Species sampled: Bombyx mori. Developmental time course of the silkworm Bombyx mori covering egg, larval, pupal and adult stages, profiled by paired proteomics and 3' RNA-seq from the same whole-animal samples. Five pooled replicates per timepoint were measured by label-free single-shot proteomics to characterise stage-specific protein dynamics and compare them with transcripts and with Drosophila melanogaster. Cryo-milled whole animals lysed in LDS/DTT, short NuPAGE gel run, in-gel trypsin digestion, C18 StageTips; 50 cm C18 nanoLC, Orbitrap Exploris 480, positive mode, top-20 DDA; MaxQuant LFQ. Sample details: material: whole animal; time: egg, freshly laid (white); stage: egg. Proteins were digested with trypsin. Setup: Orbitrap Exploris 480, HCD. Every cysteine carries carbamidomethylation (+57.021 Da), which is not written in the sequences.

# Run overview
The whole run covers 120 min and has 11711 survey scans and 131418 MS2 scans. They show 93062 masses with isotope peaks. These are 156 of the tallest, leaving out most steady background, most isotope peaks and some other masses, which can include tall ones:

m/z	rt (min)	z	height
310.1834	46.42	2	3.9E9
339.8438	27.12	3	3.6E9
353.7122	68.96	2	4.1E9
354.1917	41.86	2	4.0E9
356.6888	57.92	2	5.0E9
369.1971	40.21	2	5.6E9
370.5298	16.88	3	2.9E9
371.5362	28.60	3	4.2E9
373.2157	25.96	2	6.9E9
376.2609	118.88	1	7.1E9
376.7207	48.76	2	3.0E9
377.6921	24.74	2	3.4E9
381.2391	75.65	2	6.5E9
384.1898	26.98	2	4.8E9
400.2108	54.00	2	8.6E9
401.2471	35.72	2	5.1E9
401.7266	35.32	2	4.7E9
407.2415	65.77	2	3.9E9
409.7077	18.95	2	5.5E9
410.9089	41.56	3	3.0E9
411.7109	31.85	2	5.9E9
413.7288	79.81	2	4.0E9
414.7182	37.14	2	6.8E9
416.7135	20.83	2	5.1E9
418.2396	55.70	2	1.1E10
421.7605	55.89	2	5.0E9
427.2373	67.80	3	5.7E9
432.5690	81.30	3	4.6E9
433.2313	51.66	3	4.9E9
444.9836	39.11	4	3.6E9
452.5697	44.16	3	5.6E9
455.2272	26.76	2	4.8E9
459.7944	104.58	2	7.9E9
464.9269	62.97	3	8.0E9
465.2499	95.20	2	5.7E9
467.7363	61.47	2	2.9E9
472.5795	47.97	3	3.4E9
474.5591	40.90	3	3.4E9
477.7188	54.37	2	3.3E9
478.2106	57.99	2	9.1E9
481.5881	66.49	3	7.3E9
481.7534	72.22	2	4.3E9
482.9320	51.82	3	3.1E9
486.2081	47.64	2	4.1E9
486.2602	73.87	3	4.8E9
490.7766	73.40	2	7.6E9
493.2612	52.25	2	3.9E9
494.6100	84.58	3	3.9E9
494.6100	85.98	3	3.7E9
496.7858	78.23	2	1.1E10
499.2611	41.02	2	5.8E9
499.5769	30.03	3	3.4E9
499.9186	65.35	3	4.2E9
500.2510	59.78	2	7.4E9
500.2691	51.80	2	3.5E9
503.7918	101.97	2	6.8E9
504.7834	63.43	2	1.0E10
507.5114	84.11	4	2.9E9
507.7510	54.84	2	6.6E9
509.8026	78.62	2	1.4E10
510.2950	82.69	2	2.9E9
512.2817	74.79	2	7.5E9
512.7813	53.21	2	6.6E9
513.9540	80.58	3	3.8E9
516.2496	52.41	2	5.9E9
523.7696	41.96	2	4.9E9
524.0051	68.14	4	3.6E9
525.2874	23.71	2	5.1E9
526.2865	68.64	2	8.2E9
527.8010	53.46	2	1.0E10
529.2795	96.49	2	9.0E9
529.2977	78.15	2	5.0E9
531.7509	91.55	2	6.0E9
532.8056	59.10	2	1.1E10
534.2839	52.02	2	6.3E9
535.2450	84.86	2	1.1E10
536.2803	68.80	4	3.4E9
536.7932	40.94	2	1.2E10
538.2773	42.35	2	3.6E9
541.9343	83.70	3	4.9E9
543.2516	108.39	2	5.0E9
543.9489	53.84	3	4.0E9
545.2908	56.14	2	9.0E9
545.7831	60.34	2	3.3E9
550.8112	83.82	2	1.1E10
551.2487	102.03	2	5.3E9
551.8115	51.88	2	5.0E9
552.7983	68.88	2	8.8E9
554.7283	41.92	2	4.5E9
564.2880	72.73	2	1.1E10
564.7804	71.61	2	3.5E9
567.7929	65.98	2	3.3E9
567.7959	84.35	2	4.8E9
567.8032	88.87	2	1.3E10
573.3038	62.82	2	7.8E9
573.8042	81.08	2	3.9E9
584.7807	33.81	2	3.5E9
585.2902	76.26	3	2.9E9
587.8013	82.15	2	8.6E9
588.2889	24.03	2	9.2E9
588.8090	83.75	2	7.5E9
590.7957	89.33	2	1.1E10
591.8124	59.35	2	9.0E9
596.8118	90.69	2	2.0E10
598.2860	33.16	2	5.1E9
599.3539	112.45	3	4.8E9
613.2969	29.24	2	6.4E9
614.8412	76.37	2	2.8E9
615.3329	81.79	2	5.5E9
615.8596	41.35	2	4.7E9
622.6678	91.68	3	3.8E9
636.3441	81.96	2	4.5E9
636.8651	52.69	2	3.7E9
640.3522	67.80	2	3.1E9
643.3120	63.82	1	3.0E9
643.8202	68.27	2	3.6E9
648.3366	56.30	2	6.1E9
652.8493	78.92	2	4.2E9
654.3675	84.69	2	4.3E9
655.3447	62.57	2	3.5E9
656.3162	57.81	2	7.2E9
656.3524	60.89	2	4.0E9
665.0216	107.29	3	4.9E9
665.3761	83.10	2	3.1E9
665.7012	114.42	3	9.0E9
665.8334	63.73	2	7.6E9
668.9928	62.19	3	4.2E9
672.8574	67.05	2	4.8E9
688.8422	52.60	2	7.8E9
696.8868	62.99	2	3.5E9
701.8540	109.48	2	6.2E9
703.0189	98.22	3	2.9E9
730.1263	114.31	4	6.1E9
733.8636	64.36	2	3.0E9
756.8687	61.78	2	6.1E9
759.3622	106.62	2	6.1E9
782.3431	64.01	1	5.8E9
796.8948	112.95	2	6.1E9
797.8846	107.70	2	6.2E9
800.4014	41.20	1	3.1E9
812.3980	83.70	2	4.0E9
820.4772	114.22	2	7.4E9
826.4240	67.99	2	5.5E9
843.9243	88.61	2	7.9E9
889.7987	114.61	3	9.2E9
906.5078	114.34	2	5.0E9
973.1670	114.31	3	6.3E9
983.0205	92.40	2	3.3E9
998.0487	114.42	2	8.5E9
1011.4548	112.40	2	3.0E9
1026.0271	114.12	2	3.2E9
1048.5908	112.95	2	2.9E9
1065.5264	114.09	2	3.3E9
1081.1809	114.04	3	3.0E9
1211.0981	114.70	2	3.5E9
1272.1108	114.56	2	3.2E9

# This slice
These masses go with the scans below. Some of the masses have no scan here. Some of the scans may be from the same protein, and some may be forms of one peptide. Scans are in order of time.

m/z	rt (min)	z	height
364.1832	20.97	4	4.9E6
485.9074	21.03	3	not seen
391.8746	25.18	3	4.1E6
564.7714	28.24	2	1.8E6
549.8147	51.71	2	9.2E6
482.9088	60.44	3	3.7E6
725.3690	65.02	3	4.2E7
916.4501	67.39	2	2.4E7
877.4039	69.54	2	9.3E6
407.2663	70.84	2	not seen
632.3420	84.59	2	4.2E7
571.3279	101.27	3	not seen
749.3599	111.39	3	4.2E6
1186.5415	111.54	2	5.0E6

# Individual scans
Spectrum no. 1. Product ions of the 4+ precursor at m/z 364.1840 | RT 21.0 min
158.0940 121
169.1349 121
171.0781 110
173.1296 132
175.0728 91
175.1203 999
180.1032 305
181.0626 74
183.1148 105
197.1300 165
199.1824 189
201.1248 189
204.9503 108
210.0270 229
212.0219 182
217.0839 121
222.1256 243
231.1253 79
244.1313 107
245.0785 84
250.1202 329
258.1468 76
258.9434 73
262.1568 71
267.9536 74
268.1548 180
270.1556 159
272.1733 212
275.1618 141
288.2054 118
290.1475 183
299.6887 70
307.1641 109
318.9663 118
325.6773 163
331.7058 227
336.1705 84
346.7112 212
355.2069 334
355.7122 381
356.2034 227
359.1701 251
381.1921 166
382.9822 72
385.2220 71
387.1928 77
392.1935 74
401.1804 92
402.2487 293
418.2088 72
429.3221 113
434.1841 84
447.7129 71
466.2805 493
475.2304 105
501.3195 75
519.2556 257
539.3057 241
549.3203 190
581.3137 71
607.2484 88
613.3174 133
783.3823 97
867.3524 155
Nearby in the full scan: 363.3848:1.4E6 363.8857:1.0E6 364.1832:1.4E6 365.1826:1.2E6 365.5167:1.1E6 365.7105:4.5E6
Matched peaks:
158.0940 y(1)-NH3
175.1203 y(1)
270.1556 y(4)++
288.2054 y(2)
325.6773 y(5)-H2O++
336.1705 b(6)++
385.2220 y(3)-NH3
392.1935 y(6)++
402.2487 y(3)
447.7129 y(7)-NH3++
539.3057 y(4)
783.3823 y(6)
Interpretation: IKDEGQDEHNIR
Conf.: 0.90

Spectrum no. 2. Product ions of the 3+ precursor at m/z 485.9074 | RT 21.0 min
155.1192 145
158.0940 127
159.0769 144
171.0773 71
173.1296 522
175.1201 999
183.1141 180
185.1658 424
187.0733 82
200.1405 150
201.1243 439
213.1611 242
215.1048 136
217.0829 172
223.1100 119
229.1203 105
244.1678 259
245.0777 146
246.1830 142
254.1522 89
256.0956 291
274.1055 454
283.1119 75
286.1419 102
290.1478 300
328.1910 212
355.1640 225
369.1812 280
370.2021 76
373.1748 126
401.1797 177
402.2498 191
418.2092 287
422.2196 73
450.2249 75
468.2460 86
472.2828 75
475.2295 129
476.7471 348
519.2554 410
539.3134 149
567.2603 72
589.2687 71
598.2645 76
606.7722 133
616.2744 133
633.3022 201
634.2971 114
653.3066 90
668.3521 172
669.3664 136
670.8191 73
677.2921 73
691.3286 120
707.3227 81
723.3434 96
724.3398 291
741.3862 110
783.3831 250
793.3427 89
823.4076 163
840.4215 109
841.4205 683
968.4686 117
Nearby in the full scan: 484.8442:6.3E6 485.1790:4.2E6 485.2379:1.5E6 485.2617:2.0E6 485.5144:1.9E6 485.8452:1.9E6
Matched peaks:
158.0940 y(1)-NH3
175.1201 y(1)
402.2498 y(3)
468.2460 b(4)-H2O
539.3134 y(4)
598.2645 y(10)-NH3++
606.7722 y(10)++
668.3521 y(5)
670.8191 y(11)++
783.3831 y(6)
968.4686 y(8)
Interpretation: IKDEGQDEHNIR with an M+2 precursor
Conf.: 0.90

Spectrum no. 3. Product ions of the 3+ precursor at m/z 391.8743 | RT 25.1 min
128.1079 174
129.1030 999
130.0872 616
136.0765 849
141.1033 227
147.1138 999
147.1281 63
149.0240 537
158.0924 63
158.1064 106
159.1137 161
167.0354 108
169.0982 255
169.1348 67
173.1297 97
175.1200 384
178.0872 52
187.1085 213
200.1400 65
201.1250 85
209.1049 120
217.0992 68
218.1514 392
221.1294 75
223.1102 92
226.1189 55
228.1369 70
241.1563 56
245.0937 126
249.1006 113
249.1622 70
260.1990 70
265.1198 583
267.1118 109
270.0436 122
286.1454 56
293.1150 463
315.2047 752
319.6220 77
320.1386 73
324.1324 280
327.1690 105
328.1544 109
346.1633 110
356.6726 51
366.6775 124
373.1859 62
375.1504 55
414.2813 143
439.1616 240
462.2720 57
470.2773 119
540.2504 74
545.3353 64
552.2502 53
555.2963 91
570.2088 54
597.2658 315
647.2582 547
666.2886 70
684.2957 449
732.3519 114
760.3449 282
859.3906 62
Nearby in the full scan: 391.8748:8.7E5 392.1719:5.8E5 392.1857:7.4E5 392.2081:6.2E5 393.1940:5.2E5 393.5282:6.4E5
Matched peaks:
129.1030 y(1)-H2O
130.0872 y(1)-NH3
147.1138 y(1)
158.1064 y(3)++
200.1400 y(2)-H2O
201.1250 y(2)-NH3
209.1049 b(2)
218.1514 y(2)
315.2047 y(3)
324.1324 b(6)++
328.1544 b(3)-H2O
346.1633 b(3)
439.1616 internal-HEGD
647.2582 b(6)
732.3519 a(7)
760.3449 b(7)
Interpretation: AHHEGDIVPAK
Conf.: 0.99

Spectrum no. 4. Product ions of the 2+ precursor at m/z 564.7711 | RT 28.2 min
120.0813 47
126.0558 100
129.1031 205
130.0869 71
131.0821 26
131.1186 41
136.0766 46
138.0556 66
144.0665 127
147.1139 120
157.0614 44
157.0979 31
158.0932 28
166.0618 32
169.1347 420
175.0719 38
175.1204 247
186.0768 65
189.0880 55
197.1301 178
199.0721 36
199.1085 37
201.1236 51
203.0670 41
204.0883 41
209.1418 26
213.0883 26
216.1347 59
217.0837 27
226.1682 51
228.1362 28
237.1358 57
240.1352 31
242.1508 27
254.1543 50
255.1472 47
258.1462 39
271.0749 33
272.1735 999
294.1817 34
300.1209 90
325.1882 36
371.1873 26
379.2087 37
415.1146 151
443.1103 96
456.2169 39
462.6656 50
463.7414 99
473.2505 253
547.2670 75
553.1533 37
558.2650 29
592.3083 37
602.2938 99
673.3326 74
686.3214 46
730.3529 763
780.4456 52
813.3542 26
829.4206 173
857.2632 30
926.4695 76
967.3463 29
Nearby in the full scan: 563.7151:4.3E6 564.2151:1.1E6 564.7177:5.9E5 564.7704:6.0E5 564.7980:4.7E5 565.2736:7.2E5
Matched peaks:
158.0932 y(1)-NH3
175.0719 a(2)
175.1204 y(1)
203.0670 b(2)
228.1362 internal-VGA
300.1209 b(3)
325.1882 internal-PVGA
456.2169 b(5)
463.7414 y(9)++
473.2505 y(4)
602.2938 y(5)
673.3326 y(6)
730.3529 y(7)
829.4206 y(8)
926.4695 y(9)
Interpretation: SDPVGAEPSNR
Conf.: 0.99

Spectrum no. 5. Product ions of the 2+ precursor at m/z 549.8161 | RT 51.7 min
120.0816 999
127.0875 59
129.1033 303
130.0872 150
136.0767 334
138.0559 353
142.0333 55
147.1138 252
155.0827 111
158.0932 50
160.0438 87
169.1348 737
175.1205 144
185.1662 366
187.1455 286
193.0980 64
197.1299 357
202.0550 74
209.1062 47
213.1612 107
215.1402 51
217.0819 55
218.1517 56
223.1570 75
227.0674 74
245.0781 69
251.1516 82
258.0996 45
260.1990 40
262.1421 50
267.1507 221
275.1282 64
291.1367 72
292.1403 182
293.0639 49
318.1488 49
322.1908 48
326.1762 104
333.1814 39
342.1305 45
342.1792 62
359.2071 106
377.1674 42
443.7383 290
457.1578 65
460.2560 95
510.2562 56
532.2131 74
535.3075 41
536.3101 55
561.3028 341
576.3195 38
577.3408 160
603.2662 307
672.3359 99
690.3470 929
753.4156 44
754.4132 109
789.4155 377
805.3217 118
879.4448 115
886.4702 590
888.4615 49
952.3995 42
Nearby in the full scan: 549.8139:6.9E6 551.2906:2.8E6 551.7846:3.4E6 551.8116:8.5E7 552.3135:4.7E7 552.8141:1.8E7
Matched peaks:
158.0932 y(1)-NH3
175.1205 y(1)
185.1662 a(2)
213.1612 b(2)
326.1762 internal-PVE
342.1792 y(3)-NH3
359.2071 y(3)
443.7383 y(8)++
460.2560 y(4)
561.3028 y(5)
672.3359 y(6)-H2O
690.3470 y(6)
789.4155 y(7)
886.4702 y(8)
Interpretation: VLPVETTPSR
Conf.: 0.99

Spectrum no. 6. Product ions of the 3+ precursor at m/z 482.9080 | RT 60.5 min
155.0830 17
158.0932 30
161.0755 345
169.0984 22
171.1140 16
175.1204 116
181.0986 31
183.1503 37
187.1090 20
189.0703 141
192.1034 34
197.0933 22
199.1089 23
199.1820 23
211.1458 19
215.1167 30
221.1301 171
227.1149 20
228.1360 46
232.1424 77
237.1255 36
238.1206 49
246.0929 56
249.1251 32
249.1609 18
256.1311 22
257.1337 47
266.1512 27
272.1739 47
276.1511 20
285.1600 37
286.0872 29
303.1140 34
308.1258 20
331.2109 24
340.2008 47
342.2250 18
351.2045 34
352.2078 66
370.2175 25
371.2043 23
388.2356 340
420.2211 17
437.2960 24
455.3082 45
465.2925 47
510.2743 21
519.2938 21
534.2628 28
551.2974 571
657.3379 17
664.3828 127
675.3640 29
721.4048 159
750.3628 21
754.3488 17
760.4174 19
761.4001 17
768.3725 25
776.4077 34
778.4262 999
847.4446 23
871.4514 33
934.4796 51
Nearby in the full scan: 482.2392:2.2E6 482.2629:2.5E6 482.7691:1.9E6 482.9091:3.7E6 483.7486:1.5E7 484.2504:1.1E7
Matched peaks:
158.0932 y(1)-NH3
175.1204 y(1)
221.1301 a(2)
249.1251 b(2)
675.3640 y(5)
754.3488 b(7)-H2O
776.4077 y(6)
847.4446 y(7)
934.4796 y(8)
Interpretation: TFYTSATSHYIR
Conf.: 0.90

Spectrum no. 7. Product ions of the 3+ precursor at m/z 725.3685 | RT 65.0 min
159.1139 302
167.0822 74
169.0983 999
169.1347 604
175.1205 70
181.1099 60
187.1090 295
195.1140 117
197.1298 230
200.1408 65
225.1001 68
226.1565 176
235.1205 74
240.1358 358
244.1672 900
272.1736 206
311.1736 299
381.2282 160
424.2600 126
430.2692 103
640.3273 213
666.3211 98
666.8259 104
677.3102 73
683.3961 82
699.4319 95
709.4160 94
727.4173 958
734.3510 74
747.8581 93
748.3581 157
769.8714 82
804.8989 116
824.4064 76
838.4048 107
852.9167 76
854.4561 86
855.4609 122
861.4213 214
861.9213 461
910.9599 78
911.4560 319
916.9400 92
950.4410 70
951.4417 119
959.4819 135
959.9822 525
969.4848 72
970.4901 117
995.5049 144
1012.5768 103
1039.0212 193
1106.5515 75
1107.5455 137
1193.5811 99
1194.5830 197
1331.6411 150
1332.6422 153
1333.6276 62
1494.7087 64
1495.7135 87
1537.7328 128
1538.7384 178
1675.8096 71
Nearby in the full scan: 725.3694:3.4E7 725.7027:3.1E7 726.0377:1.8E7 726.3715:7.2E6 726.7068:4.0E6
Matched peaks: nothing assigned
Interpretation: no peptide assigned

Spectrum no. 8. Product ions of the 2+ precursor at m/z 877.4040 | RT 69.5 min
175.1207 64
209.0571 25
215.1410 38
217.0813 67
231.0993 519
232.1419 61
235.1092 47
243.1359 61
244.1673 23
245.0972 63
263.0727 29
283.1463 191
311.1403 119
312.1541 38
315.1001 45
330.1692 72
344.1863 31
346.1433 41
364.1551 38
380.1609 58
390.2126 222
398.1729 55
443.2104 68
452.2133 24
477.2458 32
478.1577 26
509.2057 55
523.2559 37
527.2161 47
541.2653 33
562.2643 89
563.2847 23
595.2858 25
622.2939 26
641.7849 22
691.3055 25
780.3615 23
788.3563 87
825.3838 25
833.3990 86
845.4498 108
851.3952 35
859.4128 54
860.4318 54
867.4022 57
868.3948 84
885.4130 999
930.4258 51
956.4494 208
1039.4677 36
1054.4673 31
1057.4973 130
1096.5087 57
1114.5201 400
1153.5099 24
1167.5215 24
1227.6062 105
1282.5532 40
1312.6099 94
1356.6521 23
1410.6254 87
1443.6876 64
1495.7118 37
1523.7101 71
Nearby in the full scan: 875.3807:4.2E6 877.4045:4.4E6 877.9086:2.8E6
Matched peaks:
175.1207 y(1)
215.1410 internal-EL-CO
217.0813 internal-SE
235.1092 internal-FS
243.1359 internal-EL
283.1463 a(2)
311.1403 b(2)
330.1692 internal-SEL
346.1433 internal-FSE-H2O
364.1551 internal-FSE
380.1609 b(3)-H2O
390.2126 y(4)
398.1729 b(3)
443.2104 y(9)++
509.2057 b(4)-H2O
527.2161 b(4)
562.2643 y(6)
622.2939 b(5)-H2O
691.3055 y(7)
780.3615 b(7)-H2O
788.3563 y(8)
851.3952 b(8)-H2O
867.4022 y(9)-H2O
885.4130 y(9)
956.4494 y(10)
1057.4973 y(11)
1096.5087 y(12)-H2O
1114.5201 y(12)
1227.6062 y(13)
1356.6521 y(14)
1443.6876 y(15)
Interpretation: YFSELGTAPPEGN(+0.98)GASR
Conf.: 0.90

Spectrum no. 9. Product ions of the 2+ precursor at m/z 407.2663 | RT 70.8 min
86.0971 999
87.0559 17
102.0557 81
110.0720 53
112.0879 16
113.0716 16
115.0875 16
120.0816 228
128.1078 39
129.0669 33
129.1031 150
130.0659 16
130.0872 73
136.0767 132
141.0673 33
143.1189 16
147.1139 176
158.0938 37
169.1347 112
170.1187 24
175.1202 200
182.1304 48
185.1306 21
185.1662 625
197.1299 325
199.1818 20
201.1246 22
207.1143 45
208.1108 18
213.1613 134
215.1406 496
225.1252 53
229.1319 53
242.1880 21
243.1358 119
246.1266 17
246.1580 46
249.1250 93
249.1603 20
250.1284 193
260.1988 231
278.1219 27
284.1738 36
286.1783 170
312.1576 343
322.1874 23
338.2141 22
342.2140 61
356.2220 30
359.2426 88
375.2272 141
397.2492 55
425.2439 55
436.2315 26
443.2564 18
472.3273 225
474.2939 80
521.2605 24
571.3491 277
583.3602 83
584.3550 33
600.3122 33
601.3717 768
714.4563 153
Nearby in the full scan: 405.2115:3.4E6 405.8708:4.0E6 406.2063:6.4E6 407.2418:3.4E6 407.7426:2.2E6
Matched peaks:
86.0971 L/I immonium
102.0557 E immonium
112.0879 R-NH3 immonium
158.0938 y(1)-NH3
175.1202 y(1)
185.1306 internal-LA
185.1662 a(2)
213.1613 b(2)
215.1406 internal-IE-CO
225.1252 internal-IE-H2O
229.1319 y(2)-NH3
243.1358 internal-IE
246.1580 y(2)
342.2140 y(3)-NH3
356.2220 internal-IEI
359.2426 y(3)
472.3273 y(4)
583.3602 y(5)-H2O
601.3717 y(5)
714.4563 y(6)
Interpretation: VIEILAR
Conf.: 0.90
Could also be: VLELIAR - 0.05

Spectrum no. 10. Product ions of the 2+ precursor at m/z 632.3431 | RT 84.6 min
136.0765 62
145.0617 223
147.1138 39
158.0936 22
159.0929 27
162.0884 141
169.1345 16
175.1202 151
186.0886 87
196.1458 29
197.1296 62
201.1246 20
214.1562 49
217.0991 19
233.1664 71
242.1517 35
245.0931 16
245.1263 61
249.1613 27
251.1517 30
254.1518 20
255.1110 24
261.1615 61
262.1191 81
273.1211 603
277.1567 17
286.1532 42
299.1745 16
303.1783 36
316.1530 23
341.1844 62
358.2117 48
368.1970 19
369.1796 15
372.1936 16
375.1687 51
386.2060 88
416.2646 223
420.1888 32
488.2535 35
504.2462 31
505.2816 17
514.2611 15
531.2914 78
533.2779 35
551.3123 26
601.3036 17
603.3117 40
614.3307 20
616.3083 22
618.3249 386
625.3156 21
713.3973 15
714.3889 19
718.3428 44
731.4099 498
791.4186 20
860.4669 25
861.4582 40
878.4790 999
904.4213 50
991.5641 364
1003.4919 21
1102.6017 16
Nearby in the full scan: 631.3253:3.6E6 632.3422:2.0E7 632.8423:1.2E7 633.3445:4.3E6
Matched peaks:
145.0617 b(2)
158.0936 y(1)-NH3
175.1202 y(1)
186.0886 internal-GQ
201.1246 internal-LS
214.1562 internal-QI-CO
233.1664 internal-IF-CO
242.1517 internal-QI
245.1263 a(3)
255.1110 b(3)-H2O
261.1615 internal-IF
273.1211 b(3)
286.1532 y(2)-NH3
299.1745 internal-GQI
303.1783 y(2)
316.1530 internal-LSD
358.2117 a(4)
368.1970 b(4)-H2O
369.1796 b(4)-NH3
386.2060 b(4)
416.2646 y(3)
505.2816 a(5)
514.2611 y(4)-NH3
531.2914 y(4)
533.2779 b(5)
551.3123 y(9)-H2O++
601.3036 y(5)-NH3
618.3249 y(5)
713.3973 y(6)-H2O
714.3889 y(6)-NH3
731.4099 y(6)
860.4669 y(7)-H2O
861.4582 y(7)-NH3
878.4790 y(7)
991.5641 y(8)
1102.6017 y(9)-NH3
Interpretation: SGQIFLSDLQR
Conf.: 0.99

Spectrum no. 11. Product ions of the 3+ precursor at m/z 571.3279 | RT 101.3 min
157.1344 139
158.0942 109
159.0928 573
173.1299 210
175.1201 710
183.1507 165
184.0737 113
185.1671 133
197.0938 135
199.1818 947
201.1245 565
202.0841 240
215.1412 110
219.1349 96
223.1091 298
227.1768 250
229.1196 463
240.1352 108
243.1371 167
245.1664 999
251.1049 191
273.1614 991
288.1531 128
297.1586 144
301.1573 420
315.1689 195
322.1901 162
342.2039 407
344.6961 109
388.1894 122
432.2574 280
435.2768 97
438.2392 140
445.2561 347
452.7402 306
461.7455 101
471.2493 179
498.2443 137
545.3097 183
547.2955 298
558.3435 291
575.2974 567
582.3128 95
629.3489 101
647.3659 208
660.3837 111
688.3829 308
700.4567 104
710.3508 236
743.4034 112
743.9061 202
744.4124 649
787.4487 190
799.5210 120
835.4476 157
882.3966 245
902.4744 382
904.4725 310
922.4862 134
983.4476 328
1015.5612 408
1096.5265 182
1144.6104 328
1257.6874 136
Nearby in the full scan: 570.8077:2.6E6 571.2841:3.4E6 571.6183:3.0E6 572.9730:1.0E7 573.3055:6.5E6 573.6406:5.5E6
Matched peaks:
158.0942 y(1)-NH3
175.1201 y(1)
199.1818 a(2)
227.1768 b(2)
342.2039 b(3)
471.2493 internal-DLLE
545.3097 y(4)
629.3489 y(10)++
743.4034 y(12)++
787.4487 y(6)
902.4744 y(7)
1015.5612 y(8)
1144.6104 y(9)
1257.6874 y(10)
Interpretation: LLDLLELDNKEQIR
Conf.: 0.99

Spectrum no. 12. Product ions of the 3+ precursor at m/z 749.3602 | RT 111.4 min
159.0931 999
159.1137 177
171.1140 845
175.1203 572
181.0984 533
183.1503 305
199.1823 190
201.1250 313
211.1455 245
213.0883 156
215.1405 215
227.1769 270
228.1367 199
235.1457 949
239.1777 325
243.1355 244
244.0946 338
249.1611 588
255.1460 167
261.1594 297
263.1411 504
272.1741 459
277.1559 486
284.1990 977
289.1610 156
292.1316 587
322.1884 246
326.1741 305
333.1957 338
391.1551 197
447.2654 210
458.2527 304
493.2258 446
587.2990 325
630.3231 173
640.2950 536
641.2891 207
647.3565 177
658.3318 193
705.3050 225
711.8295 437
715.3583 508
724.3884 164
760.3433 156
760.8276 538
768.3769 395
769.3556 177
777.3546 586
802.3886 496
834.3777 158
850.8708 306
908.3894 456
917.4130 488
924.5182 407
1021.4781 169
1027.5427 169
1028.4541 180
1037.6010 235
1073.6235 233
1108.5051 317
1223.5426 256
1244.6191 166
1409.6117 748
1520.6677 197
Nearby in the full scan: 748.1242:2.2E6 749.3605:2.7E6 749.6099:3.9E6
Matched peaks:
159.0931 W immonium
171.1140 b(2)
284.1990 b(3)
333.1957 y(2)
447.2654 b(4)
493.2258 y(3)
640.2950 y(4)
705.3050 y(11)++
760.8276 y(12)-NH3++
777.3546 y(5)
850.8708 y(13)++
908.3894 y(6)
1021.4781 y(7)
1108.5051 y(8)
1223.5426 y(9)
1409.6117 y(11)
Interpretation: GLLYVYQGEDSLMHFCWK
Conf.: 0.90

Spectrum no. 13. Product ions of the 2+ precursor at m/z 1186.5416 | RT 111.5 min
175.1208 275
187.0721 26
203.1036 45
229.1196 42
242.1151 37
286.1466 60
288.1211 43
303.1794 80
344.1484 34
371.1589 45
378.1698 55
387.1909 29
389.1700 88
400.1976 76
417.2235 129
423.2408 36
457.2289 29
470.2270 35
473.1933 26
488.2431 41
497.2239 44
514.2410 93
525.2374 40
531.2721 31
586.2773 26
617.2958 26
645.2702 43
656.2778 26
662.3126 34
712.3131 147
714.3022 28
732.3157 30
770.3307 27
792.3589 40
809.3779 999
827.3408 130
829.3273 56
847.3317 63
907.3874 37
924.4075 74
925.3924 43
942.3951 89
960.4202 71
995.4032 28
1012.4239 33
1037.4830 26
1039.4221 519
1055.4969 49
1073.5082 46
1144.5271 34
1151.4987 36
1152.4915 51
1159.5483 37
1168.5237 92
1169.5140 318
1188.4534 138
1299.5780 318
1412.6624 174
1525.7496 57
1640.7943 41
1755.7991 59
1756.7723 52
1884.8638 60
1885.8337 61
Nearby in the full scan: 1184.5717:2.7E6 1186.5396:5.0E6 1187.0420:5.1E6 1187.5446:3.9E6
Matched peaks:
175.1208 y(1)
187.0721 internal-GE
203.1036 b(2)
229.1196 internal-EV
242.1151 b(3)-H2O
288.1211 internal-TGE
344.1484 internal-VED
371.1589 b(4)-H2O
378.1698 internal-EFT
387.1909 internal-TGEV
389.1700 b(4)
423.2408 y(3)
470.2270 b(5)-H2O
473.1933 internal-EVED
488.2431 b(5)
712.3131 y(5)
714.3022 b(7)-H2O
732.3157 b(7)
827.3408 y(6)
829.3273 b(8)-H2O
847.3317 b(8)
960.4202 b(9)
1039.4221 y(8)
1055.4969 b(10)-H2O
1073.5082 b(10)
1299.5780 y(10)
1412.6624 y(11)
1525.7496 y(12)
1640.7943 y(13)
1755.7991 y(14)
1884.8638 y(15)
Interpretation: TTGEVEDDLLIFPDDCEFTR
Conf.: 0.98

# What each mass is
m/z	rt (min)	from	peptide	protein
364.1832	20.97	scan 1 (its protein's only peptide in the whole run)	IKDEGQDEHNIR	Tubulin-specific chaperone A (A0A8R2G8W0) (rests on one peptide)
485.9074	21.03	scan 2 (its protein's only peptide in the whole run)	IKDEGQDEHNIR with an M+2 precursor	Tubulin-specific chaperone A (A0A8R2G8W0) (rests on one peptide)
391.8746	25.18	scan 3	AHHEGDIVPAK	Putative farnesoic acid O-methyl transferase (Q0PKS1)
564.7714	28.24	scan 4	SDPVGAEPSNR	Transmembrane protein 53 (A0A8R2AN80)
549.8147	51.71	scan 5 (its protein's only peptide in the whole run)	VLPVETTPSR	Methionine aminopeptidase (A0A8R2QXE7) (rests on one peptide)
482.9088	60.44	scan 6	TFYTSATSHYIR	Transmembrane protein 53 (A0A8R2AN80)
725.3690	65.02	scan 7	unknown	-
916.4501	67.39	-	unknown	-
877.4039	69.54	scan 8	YFSELGTAPPEGN(+0.98)GASR	Proteasomal ubiquitin receptor ADRM1 homolog (A0A8R2QSL1)
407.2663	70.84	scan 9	VIEILAR	Serpin-20 (C0J8G9)
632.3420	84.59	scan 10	SGQIFLSDLQR	Proteasomal ubiquitin receptor ADRM1 homolog (A0A8R2QSL1)
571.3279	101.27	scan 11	LLDLLELDNKEQIR	Serpin-20 (C0J8G9)
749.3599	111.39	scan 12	GLLYVYQGEDSLMHFCWK	Proteasomal ubiquitin receptor ADRM1 homolog (A0A8R2QSL1)
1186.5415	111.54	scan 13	TTGEVEDDLLIFPDDCEFTR	Proteasomal ubiquitin receptor ADRM1 homolog (A0A8R2QSL1)

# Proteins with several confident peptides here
- Scans 4 and 6: 2 peptides of Transmembrane protein 53 (A0A8R2AN80). These scans cover residues 223-234 and 255-265 of its 325 residues.
- Scans 8, 10, 12 and 13: 4 peptides of Proteasomal ubiquitin receptor ADRM1 homolog (A0A8R2QSL1). These scans cover residues 44-61, 64-83 and 256-283 of its 419 residues.
- Scans 9 and 11: 2 peptides of Serpin-20 (100272185, C0J8G9). These scans cover residues 80-93 and 240-246 of its 399 residues.